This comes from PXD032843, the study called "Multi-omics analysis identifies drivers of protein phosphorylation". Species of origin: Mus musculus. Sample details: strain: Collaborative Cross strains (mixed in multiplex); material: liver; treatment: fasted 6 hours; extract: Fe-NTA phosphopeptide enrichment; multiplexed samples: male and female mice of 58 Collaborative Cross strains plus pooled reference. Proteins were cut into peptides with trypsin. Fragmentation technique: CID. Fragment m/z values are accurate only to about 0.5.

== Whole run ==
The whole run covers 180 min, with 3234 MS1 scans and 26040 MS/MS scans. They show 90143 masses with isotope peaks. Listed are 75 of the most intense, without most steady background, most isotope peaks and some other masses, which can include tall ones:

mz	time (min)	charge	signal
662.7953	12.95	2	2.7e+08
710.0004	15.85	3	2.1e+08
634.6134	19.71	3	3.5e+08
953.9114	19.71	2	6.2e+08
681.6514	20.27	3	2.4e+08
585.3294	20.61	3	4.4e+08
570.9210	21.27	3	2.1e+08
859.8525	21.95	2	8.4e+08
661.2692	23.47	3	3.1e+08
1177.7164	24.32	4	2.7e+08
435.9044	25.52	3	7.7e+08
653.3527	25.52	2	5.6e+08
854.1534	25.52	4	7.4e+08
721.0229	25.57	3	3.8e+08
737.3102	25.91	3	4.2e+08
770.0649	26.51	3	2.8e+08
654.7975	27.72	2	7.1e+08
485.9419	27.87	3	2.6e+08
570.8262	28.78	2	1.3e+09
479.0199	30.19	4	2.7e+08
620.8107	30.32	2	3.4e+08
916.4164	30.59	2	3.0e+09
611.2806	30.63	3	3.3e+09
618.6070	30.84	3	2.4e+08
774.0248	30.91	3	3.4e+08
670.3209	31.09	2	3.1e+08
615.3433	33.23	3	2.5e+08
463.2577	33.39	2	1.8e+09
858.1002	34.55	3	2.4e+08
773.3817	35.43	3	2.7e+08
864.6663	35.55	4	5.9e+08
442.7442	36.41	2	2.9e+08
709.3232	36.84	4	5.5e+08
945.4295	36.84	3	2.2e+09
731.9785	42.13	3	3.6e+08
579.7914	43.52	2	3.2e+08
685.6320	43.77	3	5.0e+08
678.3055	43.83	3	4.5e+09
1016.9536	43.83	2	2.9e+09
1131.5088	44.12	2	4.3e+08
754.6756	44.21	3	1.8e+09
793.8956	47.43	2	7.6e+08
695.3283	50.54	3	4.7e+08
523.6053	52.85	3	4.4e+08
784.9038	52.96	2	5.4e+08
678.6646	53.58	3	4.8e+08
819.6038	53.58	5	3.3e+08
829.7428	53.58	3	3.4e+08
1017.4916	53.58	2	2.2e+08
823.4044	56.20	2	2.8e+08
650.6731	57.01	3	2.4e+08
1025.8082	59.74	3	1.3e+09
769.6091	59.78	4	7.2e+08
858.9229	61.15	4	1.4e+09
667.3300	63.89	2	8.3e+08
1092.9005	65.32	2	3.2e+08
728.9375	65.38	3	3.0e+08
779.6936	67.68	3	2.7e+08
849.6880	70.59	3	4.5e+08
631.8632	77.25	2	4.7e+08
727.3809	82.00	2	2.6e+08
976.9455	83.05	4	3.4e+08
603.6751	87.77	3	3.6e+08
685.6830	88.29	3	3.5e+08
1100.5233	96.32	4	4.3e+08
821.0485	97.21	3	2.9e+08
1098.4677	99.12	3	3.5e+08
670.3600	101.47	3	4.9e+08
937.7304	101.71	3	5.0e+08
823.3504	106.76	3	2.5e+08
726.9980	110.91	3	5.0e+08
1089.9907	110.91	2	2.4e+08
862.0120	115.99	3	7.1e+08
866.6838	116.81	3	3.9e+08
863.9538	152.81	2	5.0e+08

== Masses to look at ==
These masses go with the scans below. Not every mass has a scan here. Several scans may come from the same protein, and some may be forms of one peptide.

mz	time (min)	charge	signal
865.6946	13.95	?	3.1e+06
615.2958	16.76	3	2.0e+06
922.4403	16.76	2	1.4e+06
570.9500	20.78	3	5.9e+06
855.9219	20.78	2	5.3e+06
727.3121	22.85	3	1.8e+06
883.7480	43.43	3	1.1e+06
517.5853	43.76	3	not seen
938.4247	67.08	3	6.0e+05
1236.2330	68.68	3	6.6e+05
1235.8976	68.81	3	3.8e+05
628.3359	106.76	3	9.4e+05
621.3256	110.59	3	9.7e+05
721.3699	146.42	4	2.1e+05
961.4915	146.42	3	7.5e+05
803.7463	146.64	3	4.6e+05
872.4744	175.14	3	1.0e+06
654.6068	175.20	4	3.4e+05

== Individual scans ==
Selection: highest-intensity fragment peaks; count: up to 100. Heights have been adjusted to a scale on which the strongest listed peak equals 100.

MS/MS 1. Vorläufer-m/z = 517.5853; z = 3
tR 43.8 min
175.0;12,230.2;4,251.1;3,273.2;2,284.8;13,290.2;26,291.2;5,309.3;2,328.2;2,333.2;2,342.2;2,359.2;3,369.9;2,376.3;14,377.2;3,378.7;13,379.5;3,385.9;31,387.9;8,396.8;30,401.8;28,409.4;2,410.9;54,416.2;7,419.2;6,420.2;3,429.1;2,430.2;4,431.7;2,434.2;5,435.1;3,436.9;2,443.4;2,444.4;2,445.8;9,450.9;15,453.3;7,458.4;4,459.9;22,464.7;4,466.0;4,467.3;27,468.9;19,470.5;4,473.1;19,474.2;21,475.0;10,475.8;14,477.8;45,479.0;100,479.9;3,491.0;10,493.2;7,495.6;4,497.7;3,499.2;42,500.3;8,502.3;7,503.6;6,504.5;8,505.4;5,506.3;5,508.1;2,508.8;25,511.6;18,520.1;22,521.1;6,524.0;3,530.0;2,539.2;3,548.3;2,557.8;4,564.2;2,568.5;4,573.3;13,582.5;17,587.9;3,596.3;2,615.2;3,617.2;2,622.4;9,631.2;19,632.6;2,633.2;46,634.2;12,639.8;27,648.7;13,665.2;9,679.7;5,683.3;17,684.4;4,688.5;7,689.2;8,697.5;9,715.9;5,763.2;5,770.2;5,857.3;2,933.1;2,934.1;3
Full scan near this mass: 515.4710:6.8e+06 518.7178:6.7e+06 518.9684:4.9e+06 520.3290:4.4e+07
Marked peaks:
b6-H3PO4^2+: 410.9
y5: 633.2
y8^2+: 477.8
b3-H3PO4: 499.2
y6^2+: 385.9
b10-H3PO4^2+: 639.8
b7-H3PO4^2+: 467.3
y2: 290.2
y4: 520.1
b6^2+: 459.9
b9^2+: 631.2
precursor-H2O^3+: 511.6
b5-H3PO4: 683.3
b9-H3PO4^2+: 582.5
b6-H2O^2+: 450.9
y5 isotope: 634.2
y1: 175.0
b9-H2O^2+: 622.4
b3-H3PO4 isotope: 500.3
b10^2+: 689.2
y3: 419.2
y4 isotope: 521.1
y6: 770.2
b2: 430.2
b5-H3PO4 isotope: 684.4
b4-H3PO4: 596.3
y7: 857.3
Best candidate: (tmt)-SLS(ph)PSHLTEDR
Posterior probability: 90%
Competing matches: (tmt)-S(ph)LSPSHLTEDR - 10%
Too few site-determining ions to place the modification firmly.
Protein: Zinc finger CCCH domain-containing protein 13 (Zc3h13, E9Q784)

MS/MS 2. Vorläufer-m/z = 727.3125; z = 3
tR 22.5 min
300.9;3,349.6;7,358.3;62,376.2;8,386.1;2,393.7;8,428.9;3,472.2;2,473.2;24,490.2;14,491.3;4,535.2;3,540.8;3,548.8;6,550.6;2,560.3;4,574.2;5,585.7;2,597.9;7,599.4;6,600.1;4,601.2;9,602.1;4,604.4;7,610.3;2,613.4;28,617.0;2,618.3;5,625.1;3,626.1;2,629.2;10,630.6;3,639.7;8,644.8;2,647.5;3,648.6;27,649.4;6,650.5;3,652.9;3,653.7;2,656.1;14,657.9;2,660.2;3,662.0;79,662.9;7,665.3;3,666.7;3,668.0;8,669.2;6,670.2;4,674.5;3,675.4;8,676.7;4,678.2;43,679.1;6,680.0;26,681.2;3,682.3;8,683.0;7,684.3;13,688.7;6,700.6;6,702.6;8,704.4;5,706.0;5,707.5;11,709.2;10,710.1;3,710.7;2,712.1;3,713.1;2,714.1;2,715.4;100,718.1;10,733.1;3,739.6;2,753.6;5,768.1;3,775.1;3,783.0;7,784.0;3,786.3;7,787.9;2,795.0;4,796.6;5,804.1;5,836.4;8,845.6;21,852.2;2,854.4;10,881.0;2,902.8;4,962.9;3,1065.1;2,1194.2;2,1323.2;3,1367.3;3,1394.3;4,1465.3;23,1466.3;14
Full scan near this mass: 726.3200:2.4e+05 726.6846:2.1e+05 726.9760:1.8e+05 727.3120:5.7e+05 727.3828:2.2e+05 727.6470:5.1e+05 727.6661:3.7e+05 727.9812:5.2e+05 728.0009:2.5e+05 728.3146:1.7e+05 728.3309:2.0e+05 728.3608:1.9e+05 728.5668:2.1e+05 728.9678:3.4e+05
Marked peaks:
y4: 715.4
b9^2+: 662.0
y1-H2O or y4^2+: 358.3
b9-H3PO4^2+: 613.4
b10-H3PO4^2+: 648.6
y2-NH3: 473.2
b11: 1465.3
b13^2+: 845.6
y2: 490.2
b11 isotope: 1466.3
a4: 656.1
b4 or b11-H3PO4^2+: 684.3
y3-NH3: 601.2
y1: 376.2
y5: 786.3
y3: 618.3
y3-NH3 isotope: 602.1
b10: 1394.3
y2 isotope: 491.3
b8: 1194.2
b6-H3PO4: 852.2
Best candidate: (tmt)-GDS(ph)DVS(ph)DEEAAPQNK(tmt)
Posterior probability: 99%
Competing matches: nothing close
Protein: Zinc finger CCCH domain-containing protein 13 (Zc3h13, E9Q784)

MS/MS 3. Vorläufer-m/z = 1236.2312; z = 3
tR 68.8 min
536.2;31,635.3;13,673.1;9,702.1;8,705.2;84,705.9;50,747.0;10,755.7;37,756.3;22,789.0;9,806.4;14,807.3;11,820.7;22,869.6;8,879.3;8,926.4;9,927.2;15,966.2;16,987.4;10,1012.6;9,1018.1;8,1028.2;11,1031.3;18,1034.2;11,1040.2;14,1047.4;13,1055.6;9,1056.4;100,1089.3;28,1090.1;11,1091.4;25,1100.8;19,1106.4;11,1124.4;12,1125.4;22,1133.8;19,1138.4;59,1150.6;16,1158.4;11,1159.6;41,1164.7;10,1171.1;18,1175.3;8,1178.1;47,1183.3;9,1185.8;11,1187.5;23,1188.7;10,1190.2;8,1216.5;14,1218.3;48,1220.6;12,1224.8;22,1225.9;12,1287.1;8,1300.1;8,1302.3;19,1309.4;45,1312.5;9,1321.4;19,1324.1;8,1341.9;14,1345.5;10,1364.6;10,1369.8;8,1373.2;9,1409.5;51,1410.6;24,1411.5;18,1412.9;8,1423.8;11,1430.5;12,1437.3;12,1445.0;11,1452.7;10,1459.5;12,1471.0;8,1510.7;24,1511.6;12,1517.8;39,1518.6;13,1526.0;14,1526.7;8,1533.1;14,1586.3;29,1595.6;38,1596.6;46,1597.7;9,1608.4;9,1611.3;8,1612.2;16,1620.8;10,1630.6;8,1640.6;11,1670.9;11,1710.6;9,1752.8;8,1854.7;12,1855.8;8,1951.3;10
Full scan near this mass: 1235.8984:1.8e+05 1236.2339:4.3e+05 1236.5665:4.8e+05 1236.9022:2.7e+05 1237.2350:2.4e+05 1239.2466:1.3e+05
Marked peaks:
y19^2+: 1056.4
y11^2+: 705.2
y11: 1409.5
b12 isotope: 1596.6
y23^2+: 1309.4
b12: 1595.6
y12^2+: 755.7
y2: 536.2
y11 isotope: 1410.6
y12: 1510.7
b25-H3PO4^2+: 1321.4
b16^2+ or y15^2+: 927.2
y5: 806.4
y3: 635.3
y12 isotope: 1511.6
y8: 1124.4
b18^2+: 1034.2
y8-H2O: 1106.4
b9-H3PO4: 1158.4
y10: 1312.5
Best candidate: (tmt)-VDEETSQAS(ph)PLEGGGSNVETPSTSAC(cam)GNVC(cam)K(tmt) with an M+1 precursor
Posterior probability: 45%
Competing matches: (tmt)-VDEETSQAS(ph)PLEGGGSN(deam)VETPSTSAC(cam)GNVC(cam)K(tmt) - 30%; (tmt)-VDEETSQASPLEGGGS(ph)NVETPSTSAC(cam)GNVC(cam)K(tmt) with an M+1 precursor - 10%
Protein: S1 RNA-binding domain-containing protein 1 (Srbd1, Q497V5)

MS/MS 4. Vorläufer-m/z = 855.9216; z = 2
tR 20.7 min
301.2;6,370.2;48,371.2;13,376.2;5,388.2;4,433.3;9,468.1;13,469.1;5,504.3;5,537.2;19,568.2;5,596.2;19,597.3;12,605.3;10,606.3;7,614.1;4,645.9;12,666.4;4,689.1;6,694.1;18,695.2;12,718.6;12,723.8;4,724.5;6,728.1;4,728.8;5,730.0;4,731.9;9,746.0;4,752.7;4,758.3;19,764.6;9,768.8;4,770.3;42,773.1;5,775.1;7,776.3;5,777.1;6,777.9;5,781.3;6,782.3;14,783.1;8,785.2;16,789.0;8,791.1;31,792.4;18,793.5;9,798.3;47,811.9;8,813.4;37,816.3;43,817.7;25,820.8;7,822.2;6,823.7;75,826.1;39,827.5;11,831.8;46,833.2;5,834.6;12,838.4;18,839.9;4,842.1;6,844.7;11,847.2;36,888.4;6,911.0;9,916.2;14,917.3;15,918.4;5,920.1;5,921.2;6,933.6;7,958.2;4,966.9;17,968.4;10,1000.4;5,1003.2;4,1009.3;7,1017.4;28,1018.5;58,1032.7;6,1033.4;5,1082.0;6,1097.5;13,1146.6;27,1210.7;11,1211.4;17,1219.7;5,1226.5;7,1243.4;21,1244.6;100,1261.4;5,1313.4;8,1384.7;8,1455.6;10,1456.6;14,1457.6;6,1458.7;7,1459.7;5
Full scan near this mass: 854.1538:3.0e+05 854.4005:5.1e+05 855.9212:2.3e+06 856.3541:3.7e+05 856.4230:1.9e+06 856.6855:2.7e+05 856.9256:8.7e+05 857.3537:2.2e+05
Marked peaks:
b2-H3PO4: 370.2
precursor-H2O^2+: 847.2
b5: 791.1
y8: 1017.4
y10: 1243.4
b4-H3PO4: 596.2
b4: 694.1
b2: 468.1
b2-H3PO4 isotope: 371.2
y4: 605.3
y10-NH3: 1226.5
b6-H3PO4: 822.2
y8-NH3: 1000.4
y3: 504.3
b6: 920.1
b2 isotope: 469.1
b5-H2O: 773.1
y1: 376.2
Best candidate: (tmt)-AS(ph)PEPEGETAGK(tmt)
Posterior probability: 99%
Competing matches: nothing close
Protein: Interferon regulatory factor 2-binding protein 1 (Irf2bp1, Q8R3Y8)

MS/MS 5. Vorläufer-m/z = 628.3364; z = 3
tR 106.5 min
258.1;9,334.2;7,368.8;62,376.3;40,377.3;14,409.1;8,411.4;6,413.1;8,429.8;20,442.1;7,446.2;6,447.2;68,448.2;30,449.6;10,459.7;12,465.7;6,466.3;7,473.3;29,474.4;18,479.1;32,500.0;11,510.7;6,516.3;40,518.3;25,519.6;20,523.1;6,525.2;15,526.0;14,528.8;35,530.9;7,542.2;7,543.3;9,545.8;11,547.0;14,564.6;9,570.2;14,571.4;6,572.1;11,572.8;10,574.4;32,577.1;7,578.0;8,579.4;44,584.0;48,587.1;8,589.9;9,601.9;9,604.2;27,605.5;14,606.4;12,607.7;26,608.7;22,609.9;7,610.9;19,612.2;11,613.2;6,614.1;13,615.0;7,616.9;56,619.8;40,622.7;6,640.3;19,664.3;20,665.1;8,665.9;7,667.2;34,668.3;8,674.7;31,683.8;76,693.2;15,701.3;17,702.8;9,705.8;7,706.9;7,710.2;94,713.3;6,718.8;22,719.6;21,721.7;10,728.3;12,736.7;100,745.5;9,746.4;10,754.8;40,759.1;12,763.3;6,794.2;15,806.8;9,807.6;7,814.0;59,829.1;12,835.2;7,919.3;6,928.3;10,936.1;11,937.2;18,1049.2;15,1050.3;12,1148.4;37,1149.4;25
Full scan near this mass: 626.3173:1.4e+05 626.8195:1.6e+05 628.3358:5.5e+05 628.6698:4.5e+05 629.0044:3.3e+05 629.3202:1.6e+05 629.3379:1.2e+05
Marked peaks:
b10^2+: 683.8
y2: 447.2
y1: 376.3
b12^2+: 754.8
b7-H2O^2+: 516.3
y3: 518.3
b11^2+: 718.8
y5-H2O: 701.3
b7^2+: 525.2
y1 isotope: 377.3
y4: 605.5
b12-H2O^2+: 745.5
y8^2+: 530.9
y11^2+: 713.3
Best candidate: (tmt)-DLS(ph)PTLLDNSAAK(tmt)
Posterior probability: 75%
Competing matches: (tmt)-DLSPT(ph)LLDNSAAK(tmt) - 15%
Too few site-determining ions to place the modification firmly.
Protein: CTTNBP2 N-terminal-like protein (Cttnbp2nl, Q99LJ0)

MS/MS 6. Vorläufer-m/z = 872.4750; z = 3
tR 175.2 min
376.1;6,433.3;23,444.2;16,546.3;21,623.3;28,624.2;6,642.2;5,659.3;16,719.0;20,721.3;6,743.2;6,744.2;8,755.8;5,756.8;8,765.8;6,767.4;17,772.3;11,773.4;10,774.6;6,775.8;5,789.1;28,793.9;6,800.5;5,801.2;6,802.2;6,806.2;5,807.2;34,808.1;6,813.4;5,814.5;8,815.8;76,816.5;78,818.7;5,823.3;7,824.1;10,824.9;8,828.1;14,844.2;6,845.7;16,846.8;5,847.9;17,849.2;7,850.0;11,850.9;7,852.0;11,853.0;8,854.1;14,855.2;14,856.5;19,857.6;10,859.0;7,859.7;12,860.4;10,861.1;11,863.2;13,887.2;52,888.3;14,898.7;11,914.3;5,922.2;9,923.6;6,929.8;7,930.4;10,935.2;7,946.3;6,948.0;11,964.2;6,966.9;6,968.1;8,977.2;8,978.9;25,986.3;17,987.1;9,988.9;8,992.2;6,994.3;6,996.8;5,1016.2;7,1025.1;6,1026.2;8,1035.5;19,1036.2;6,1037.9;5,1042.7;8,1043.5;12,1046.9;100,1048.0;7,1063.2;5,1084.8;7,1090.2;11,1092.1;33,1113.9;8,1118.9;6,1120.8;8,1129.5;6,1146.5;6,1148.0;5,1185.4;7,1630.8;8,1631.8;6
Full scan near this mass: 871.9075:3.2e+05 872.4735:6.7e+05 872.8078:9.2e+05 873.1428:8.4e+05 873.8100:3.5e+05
Marked peaks:
y13^2+ or b13-H3PO4^2+: 815.8
y6 or b6-H3PO4: 887.2
y13-H2O^2+: 807.2
b17^2+: 1092.1
b4-H3PO4: 623.3
b15^2+: 978.9
y2: 433.3
y3: 546.3
y11^2+: 719.0
b16^2+: 1035.5
y12^2+: 767.4
y4: 659.3
b6-H3PO4^2+ or y6^2+: 444.2
b17-H3PO4^2+: 1043.5
y15^2+: 948.0
y5: 772.3
b15-H3PO4^2+: 930.4
b14^2+: 922.2
y1: 376.1
b4-H3PO4 isotope: 624.2
y8: 1129.5
b4: 721.3
Best candidate: (tmt)-GPRT(ph)PS(ph)PPPPILEDIILGK(tmt)
Posterior probability: 99%
Competing matches: nothing close
Protein: Zinc finger CCCH domain-containing protein 13 (Zc3h13, E9Q784)

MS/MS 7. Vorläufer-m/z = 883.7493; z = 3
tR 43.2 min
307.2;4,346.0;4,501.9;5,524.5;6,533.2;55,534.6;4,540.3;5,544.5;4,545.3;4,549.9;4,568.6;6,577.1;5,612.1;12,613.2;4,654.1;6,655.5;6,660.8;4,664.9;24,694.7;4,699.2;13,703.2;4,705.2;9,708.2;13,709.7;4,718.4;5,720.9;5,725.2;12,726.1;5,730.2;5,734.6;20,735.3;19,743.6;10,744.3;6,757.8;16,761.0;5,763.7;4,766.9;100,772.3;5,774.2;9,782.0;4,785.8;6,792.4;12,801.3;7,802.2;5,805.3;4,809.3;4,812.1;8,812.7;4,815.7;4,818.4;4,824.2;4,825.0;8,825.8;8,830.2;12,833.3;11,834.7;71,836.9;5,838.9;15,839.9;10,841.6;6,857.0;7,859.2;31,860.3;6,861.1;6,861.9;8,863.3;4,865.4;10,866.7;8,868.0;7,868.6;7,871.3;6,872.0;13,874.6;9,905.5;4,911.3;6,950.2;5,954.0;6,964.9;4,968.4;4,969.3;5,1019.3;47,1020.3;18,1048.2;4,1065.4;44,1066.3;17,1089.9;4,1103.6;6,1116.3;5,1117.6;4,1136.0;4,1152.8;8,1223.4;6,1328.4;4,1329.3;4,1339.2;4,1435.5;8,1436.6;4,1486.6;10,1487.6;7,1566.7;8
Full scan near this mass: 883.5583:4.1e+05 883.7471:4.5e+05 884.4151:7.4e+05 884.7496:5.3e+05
Marked peaks:
y17^2+: 766.9
y12^2+: 533.2
b8-H3PO4: 1019.3
y12: 1065.4
b11-H3PO4^2+: 664.9
b8-H3PO4 isotope: 1020.3
y12 isotope: 1066.3
y17-H2O^2+ or b12^2+: 757.8
b12-H3PO4^2+ or y8-NH3: 708.2
y14^2+: 612.1
y8: 725.2
b5 or b14-H3PO4^2+: 792.4
b13-H3PO4: 1486.6
b13-H3PO4^2+: 743.6
b4: 705.2
y16: 1435.5
b13-H3PO4 isotope: 1487.6
y18-H3PO4^2+: 801.3
y7: 654.1
y14: 1223.4
b21-H3PO4^2+: 1103.6
y10: 911.3
y8 isotope: 726.1
y19-H3PO4^2+: 836.9
y6: 540.3
b3: 577.1
y16^2+: 718.4
b8: 1117.6
y11: 968.4
y16 isotope: 1436.6
y4: 346.0
y9: 824.2
Best candidate: (tmt)-IAYQSSAS(ph)PPDSAPGSVANGHGGGR
Posterior probability: 95%
Competing matches: nothing close
Protein: Ubiquitin-associated protein 2 (Ubap2, Q91VX2)

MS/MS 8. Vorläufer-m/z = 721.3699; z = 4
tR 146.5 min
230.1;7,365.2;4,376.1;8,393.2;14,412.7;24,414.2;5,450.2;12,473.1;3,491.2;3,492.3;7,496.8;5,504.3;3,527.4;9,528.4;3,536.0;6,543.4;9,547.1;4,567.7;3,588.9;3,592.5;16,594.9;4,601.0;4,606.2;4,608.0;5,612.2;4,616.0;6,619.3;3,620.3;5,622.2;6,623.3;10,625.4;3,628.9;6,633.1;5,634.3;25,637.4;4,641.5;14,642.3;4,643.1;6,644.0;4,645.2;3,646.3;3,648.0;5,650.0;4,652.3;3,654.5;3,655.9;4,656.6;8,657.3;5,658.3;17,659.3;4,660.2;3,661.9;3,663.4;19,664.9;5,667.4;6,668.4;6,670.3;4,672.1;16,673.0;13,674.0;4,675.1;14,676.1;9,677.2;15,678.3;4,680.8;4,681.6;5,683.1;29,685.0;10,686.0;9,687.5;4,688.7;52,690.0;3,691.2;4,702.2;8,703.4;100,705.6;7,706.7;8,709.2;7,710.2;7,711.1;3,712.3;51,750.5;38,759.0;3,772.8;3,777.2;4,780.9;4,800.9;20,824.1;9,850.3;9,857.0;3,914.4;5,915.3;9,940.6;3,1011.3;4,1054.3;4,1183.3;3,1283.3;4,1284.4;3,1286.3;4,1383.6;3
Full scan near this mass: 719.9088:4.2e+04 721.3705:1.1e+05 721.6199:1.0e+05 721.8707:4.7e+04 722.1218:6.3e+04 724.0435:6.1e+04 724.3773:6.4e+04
Marked peaks:
y15^2+: 750.5
y8^2+: 412.7
y16^2+: 800.9
y13^2+: 658.3
b9^2+: 592.5
y18^2+: 915.3
y5: 543.4
y17^2+: 850.3
y4: 414.2
b11: 1383.6
Best candidate: (tmt)-LFGTS(ph)PAAEVTPSPPEPAPALEAPAR
Posterior probability: 95%
Competing matches: nothing close
Protein: Rab-like protein 6 (Rabl6, Q5U3K5)

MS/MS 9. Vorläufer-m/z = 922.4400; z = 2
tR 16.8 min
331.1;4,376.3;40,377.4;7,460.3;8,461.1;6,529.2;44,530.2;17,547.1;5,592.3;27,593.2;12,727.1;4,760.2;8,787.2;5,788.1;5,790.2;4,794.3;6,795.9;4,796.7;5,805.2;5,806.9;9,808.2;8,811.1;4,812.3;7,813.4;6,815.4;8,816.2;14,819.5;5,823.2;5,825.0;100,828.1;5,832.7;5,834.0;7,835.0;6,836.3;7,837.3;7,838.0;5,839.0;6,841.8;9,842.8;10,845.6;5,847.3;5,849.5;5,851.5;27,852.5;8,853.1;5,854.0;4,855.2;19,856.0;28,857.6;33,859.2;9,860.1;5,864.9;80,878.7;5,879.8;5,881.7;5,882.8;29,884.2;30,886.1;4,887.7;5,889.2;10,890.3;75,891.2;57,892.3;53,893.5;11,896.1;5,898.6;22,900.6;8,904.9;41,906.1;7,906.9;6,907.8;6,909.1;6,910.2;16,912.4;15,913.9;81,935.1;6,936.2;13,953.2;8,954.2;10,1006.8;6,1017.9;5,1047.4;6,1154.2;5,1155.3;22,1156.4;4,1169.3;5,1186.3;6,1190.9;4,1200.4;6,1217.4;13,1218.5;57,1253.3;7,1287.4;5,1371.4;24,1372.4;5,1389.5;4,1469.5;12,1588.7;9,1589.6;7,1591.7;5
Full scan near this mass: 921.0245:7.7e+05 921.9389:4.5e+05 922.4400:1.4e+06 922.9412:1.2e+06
Marked peaks:
b5: 825.0
y6: 891.2
b3-H3PO4: 529.2
y1: 376.3
y3: 592.3
b6-H3PO4: 855.2
b3-H3PO4 isotope: 530.2
y9: 1217.4
b6-NH3: 936.2
y3 isotope: 593.2
b6: 953.2
b2: 460.3
y1 isotope: 377.4
y5: 794.3
y9-NH3: 1200.4
b6-H2O: 935.1
b9-H3PO4: 1154.2
b1: 331.1
b5-H3PO4: 727.1
Best candidate: (tmt)-TES(ph)PTQPSDTDK(tmt)
Posterior probability: 90%
Competing matches: (tmt)-TESPT(ph)QPSDTDK(tmt) - 5%
Too few site-determining ions to place the modification firmly.
Protein: U3 small nucleolar RNA-associated protein 15 homolog (Utp15, Q8C7V3)

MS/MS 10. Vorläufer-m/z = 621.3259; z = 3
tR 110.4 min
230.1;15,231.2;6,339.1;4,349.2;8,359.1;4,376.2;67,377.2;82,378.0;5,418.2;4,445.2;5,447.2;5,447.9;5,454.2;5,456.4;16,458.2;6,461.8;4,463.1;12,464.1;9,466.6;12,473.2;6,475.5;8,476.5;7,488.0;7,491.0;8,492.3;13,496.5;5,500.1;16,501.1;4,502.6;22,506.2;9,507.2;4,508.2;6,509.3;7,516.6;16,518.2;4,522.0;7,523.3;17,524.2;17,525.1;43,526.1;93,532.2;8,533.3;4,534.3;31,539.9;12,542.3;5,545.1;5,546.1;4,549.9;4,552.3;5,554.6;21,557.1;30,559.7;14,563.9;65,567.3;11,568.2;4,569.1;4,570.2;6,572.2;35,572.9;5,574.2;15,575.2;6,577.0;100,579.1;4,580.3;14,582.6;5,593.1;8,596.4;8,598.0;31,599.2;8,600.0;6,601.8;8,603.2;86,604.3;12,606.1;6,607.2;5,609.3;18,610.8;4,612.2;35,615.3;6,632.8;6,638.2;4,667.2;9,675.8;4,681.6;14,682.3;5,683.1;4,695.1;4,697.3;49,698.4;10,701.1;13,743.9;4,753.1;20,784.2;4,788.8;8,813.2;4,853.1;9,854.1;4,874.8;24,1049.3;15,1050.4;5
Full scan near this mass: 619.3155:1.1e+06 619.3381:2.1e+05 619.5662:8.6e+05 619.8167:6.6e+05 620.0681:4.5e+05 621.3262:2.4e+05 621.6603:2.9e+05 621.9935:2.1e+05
Marked peaks:
b5: 697.3
b8^2+: 525.1
b9-H2O^2+: 572.2
y10-H3PO4^2+: 534.3
y4: 500.1
y8^2+: 456.4
y10-H2O^2+: 574.2
b11^2+ or b12-H3PO4^2+: 681.6
b4-H2O: 580.3
y6: 701.1
y9^2+: 539.9
b5 isotope: 698.4
y5-H2O: 569.1
y4 isotope: 501.1
Best candidate: (tmt)-IPSAVSS(ph)PLNSPLDR
Posterior probability: 75%
Competing matches: (tmt)-IPSAVSSPLNS(ph)PLDR - 5%; (tmt)-IPSAVS(ph)SPLNSPLDR - 5%
Too few site-determining ions to place the modification firmly.
Protein: Nuclear pore complex protein Nup153 (Nup153, E9Q3G8)

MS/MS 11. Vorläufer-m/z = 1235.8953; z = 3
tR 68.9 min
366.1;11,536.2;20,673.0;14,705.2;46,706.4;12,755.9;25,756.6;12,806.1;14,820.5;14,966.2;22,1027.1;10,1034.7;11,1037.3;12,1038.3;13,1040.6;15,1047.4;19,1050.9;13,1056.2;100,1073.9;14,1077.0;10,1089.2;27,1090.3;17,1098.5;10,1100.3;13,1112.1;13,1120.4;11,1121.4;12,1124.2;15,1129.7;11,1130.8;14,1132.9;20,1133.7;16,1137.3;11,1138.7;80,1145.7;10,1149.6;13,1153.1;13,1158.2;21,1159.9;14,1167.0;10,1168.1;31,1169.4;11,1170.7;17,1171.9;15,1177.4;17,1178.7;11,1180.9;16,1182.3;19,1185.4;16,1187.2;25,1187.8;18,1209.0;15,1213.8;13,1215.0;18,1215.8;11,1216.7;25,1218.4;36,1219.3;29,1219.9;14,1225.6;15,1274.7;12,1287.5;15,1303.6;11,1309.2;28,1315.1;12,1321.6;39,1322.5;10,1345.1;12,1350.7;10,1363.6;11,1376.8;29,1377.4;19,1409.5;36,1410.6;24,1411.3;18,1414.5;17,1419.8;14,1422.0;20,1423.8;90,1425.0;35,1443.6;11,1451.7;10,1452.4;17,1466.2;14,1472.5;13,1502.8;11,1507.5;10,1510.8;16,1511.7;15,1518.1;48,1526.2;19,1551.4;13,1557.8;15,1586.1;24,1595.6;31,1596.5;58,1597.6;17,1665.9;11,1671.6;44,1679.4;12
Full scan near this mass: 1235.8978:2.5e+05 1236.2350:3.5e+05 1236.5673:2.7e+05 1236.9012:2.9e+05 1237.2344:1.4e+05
Marked peaks:
y19^2+: 1056.2
y28-H3PO4^2+: 1518.1
y11^2+: 705.2
b25-H3PO4^2+: 1321.6
y11: 1409.5
y21-H2O^2+: 1168.1
b12: 1595.6
y23^2+: 1309.2
y12^2+: 755.9
y11 isotope: 1410.6
y6: 966.2
y2: 536.2
y22^2+ or y9: 1225.6
y5: 806.1
y13^2+: 820.5
y7: 1037.3
y27^2+: 1502.8
y20^2+: 1120.4
b19^2+: 1098.5
Best candidate: (tmt)-VDEETSQAS(ph)PLEGGGSNVETPSTSAC(cam)GNVC(cam)K(tmt)
Posterior probability: 55%
Competing matches: (tmt)-VDEETS(ph)QASPLEGGGSNVETPSTSAC(cam)GNVC(cam)K(tmt) - 20%; (tmt)-VDEET(ph)SQASPLEGGGSNVETPSTSAC(cam)GNVC(cam)K(tmt) - 20%
Too few site-determining ions to place the modification firmly.
Protein: S1 RNA-binding domain-containing protein 1 (Srbd1, Q497V5)

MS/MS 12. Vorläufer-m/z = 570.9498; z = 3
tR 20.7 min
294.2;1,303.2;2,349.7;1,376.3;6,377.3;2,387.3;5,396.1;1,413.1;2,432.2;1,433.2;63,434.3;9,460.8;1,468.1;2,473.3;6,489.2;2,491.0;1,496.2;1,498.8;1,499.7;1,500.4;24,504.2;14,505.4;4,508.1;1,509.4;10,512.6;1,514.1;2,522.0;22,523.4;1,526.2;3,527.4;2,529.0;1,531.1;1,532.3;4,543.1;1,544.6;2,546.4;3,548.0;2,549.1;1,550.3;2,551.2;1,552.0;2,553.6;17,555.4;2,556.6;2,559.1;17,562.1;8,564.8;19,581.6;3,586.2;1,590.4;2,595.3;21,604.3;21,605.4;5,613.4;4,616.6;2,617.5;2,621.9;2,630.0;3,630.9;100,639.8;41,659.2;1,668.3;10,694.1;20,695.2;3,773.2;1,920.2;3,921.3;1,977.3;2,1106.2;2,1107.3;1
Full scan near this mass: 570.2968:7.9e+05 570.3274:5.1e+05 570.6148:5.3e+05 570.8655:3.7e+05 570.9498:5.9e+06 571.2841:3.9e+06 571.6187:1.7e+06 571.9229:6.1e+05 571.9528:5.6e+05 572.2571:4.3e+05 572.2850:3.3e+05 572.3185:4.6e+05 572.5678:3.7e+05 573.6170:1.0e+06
Same neutral mass as scan 4, in a different charge state and at about the same time. The peaks in common include scan 4's b2, b4, y1 and y3.
Marked peaks:
b10-H2O^2+: 630.9
y2: 433.2
b10^2+: 639.8
y8-H2O^2+: 500.4
b9^2+: 604.3
b9-H2O^2+: 595.3
b4: 694.1
b8^2+: 553.6
y3: 504.2
y8^2+: 509.4
b11^2+: 668.3
y2 isotope: 434.3
y1: 376.3
y10-H2O^2+: 613.4
y3 isotope: 505.4
b4 isotope: 695.2
y4^2+: 303.2
b8: 1106.2
b2: 468.1
y1 isotope: 377.3
b8 isotope: 1107.3
Best candidate: (tmt)-AS(ph)PEPEGETAGK(tmt)
Posterior probability: 99%
Competing matches: nothing close
Protein: Interferon regulatory factor 2-binding protein 1 (Irf2bp1, Q8R3Y8)

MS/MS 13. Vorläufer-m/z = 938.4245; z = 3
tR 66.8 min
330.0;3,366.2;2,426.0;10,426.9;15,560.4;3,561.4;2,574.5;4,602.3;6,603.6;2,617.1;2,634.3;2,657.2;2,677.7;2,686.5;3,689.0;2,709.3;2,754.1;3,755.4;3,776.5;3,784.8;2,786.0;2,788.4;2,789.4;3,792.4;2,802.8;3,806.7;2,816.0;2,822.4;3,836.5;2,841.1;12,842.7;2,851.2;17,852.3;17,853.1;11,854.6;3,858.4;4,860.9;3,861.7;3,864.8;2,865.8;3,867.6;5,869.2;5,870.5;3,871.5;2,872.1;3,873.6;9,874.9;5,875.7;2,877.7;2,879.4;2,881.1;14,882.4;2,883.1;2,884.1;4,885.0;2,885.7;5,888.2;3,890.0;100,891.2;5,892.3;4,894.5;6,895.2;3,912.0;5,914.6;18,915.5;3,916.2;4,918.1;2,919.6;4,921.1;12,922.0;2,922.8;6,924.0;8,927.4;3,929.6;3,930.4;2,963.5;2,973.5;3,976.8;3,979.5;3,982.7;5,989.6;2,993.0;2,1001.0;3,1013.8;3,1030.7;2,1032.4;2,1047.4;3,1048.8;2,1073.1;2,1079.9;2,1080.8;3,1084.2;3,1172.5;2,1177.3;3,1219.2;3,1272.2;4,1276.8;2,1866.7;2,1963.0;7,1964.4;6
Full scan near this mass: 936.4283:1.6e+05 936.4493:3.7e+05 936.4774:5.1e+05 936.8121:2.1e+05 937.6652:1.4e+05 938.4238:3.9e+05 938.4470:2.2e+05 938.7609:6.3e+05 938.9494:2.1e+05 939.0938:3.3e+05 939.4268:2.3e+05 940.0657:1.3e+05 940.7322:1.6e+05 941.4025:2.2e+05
Marked peaks:
y15-H3PO4^2+: 914.6
y6: 851.2
y6^2+: 426.0
y3: 560.4
b5: 789.4
y7: 979.5
b6-H2O: 870.5
b13^2+: 882.4
b12-H3PO4^2+: 784.8
y15^2+: 963.5
Best candidate: (tmt)-EDLSDVT(ph)DEDT(ph)GPAQPPPPSK(tmt)
Posterior probability: 65%
Competing matches: (tmt)-EDLS(ph)DVT(ph)DEDTGPAQPPPPSK(tmt) - 15%; (tmt)-EDLS(ph)DVTDEDT(ph)GPAQPPPPSK(tmt) - 10%
Too few site-determining ions to place the modification firmly.
Protein: Rab-like protein 6 (Rabl6, Q5U3K5)

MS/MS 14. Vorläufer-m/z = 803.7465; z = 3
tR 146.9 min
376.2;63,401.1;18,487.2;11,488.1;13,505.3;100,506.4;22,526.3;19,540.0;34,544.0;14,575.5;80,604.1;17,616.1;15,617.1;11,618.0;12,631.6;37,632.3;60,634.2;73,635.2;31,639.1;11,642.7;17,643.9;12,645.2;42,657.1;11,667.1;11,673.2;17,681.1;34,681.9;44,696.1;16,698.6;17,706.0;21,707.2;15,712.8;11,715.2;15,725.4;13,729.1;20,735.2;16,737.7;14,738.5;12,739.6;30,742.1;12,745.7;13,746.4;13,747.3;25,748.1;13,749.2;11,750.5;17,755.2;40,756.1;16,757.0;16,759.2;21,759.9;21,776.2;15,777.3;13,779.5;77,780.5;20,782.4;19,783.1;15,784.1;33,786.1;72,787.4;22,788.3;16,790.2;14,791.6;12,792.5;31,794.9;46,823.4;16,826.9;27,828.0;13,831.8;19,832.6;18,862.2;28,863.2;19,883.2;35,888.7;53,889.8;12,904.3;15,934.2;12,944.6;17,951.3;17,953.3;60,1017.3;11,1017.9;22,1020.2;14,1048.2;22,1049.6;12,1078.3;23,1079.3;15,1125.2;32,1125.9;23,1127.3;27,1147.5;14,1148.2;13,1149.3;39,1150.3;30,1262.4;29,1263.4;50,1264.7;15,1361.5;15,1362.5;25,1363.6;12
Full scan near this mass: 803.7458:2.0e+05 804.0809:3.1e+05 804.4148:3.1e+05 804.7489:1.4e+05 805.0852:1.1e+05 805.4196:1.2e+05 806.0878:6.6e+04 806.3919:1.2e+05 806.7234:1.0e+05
Marked peaks:
y2: 505.3
b8^2+: 575.5
y3: 634.2
y1: 376.2
b15^2+: 953.3
b14^2+: 888.7
b8: 1149.3
b9^2+: 631.6
b10^2+: 681.1
y3 isotope: 635.2
b8 isotope: 1150.3
y5: 862.2
y4: 747.3
b7: 1078.3
y2 isotope: 506.4
b8-H3PO4^2+: 526.3
b13^2+: 831.8
y5 isotope: 863.2
b10: 1361.5
b7 isotope: 1079.3
b4: 715.2
y8: 1147.5
b2: 488.1
b12-H3PO4^2+: 725.4
Best candidate: (tmt)-EELNS(ph)PVAIVDADLEEK(tmt)
Posterior probability: 99%
Competing matches: nothing close
Protein: S1 RNA-binding domain-containing protein 1 (Srbd1, Q497V5)

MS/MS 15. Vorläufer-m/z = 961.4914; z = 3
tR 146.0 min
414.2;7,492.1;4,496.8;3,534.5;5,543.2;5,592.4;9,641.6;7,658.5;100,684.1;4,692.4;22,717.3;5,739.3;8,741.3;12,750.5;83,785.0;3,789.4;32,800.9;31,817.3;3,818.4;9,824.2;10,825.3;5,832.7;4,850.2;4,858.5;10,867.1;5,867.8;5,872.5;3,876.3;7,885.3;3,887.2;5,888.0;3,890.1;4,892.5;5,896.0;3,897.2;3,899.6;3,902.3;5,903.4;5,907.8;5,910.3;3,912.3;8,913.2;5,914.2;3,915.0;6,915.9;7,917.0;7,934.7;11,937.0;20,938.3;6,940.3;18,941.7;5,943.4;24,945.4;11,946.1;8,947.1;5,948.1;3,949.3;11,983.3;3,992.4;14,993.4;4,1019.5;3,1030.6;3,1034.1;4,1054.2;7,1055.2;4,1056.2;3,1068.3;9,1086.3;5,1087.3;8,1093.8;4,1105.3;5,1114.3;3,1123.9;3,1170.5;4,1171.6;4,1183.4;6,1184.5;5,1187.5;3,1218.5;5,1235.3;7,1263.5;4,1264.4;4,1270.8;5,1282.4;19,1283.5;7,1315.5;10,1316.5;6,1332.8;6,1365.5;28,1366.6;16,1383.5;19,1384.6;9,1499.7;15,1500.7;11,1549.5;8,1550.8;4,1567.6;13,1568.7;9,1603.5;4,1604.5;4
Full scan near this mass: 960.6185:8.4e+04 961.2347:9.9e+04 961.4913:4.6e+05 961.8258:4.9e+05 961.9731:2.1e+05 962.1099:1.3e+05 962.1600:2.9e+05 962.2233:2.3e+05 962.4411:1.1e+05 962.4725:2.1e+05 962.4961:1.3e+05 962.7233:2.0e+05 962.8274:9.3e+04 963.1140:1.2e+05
Same neutral mass as scan 8, in a different charge state. Shared peaks include that scan's b11, y4, y13^2+, y15^2+, y16^2+, y17^2+ and y18^2+.
Marked peaks:
y13^2+: 658.5
y15^2+: 750.5
y16^2+: 800.9
b11-H2O: 1365.5
b16-H2O^2+: 937.0
b10: 1282.4
b11: 1383.5
b11-H2O isotope: 1366.6
y15: 1499.7
y10: 992.4
b13: 1567.6
y15 isotope: 1500.7
b17-H3PO4^2+: 945.4
y13: 1315.5
b13 isotope: 1568.7
b11 isotope: 1384.6
b13-H2O: 1549.5
b6: 912.3
y4: 414.2
b10 isotope: 1283.5
y13 isotope: 1316.5
y18^2+: 915.0
b9: 1183.4
b6 isotope: 913.2
b5-H3PO4: 717.3
y12: 1218.5
y10 isotope: 993.4
b21^2+: 1170.5
y17^2+: 850.2
b7: 983.3
b7-H3PO4: 885.3
Best candidate: (tmt)-LFGTS(ph)PAAEVTPSPPEPAPALEAPAR
Posterior probability: 85%
Competing matches: (tmt)-LFGT(ph)SPAAEVTPSPPEPAPALEAPAR - 10%
Too few site-determining ions to place the modification firmly.
Protein: Rab-like protein 6 (Rabl6, Q5U3K5)

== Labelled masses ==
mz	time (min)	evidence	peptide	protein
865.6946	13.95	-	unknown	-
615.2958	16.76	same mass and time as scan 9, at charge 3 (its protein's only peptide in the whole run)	(tmt)-TES(ph)PTQPSDTDK(tmt) (site uncertain)	Utp15 (rests on one peptide)
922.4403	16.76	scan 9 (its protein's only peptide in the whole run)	(tmt)-TES(ph)PTQPSDTDK(tmt) (site uncertain)	Utp15 (rests on one peptide)
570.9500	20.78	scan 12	(tmt)-AS(ph)PEPEGETAGK(tmt)	Irf2bp1
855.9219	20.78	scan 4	(tmt)-AS(ph)PEPEGETAGK(tmt)	Irf2bp1
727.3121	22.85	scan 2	(tmt)-GDS(ph)DVS(ph)DEEAAPQNK(tmt)	Zc3h13
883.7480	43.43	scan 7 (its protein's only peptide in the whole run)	(tmt)-IAYQSSAS(ph)PPDSAPGSVANGHGGGR	Ubap2 (rests on one peptide)
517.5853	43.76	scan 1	(tmt)-SLS(ph)PSHLTEDR (site uncertain)	Zc3h13
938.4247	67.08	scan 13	(tmt)-EDLSDVT(ph)DEDT(ph)GPAQPPPPSK(tmt) (site uncertain)	Rabl6
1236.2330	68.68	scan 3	(tmt)-VDEETSQAS(ph)PLEGGGSNVETPSTSAC(cam)GNVC(cam)K(tmt) with an M+1 precursor (modification uncertain)	Srbd1
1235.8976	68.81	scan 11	(tmt)-VDEETSQAS(ph)PLEGGGSNVETPSTSAC(cam)GNVC(cam)K(tmt) (site uncertain)	Srbd1
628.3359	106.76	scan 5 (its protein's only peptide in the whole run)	(tmt)-DLS(ph)PTLLDNSAAK(tmt) (site uncertain)	Cttnbp2nl (rests on one peptide)
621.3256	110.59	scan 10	(tmt)-IPSAVSS(ph)PLNSPLDR (site uncertain)	Nup153
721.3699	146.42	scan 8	(tmt)-LFGTS(ph)PAAEVTPSPPEPAPALEAPAR	Rabl6
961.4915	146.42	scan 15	(tmt)-LFGTS(ph)PAAEVTPSPPEPAPALEAPAR (site uncertain)	Rabl6
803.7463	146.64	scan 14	(tmt)-EELNS(ph)PVAIVDADLEEK(tmt)	Srbd1
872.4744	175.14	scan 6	(tmt)-GPRT(ph)PS(ph)PPPPILEDIILGK(tmt)	Zc3h13
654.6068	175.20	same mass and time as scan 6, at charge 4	(tmt)-GPRT(ph)PS(ph)PPPPILEDIILGK(tmt)	Zc3h13

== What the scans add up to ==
- Scans 1, 2 and 6: 3 peptides of Zinc finger CCCH domain-containing protein 13 (Zc3h13, E9Q784). These scans cover residues 260-278, 951-961 and 1088-1102 of its 1729 residues.
- Scans 3, 11 and 14: 2 peptides of S1 RNA-binding domain-containing protein 1 (Srbd1, Q497V5). These scans cover residues 85-101 and 131-161 of its 982 residues.
- Scans 8, 13 and 15: 2 peptides of Rab-like protein 6 (Rabl6, Q5U3K5). These scans cover residues 373-398 and 591-611 of its 725 residues.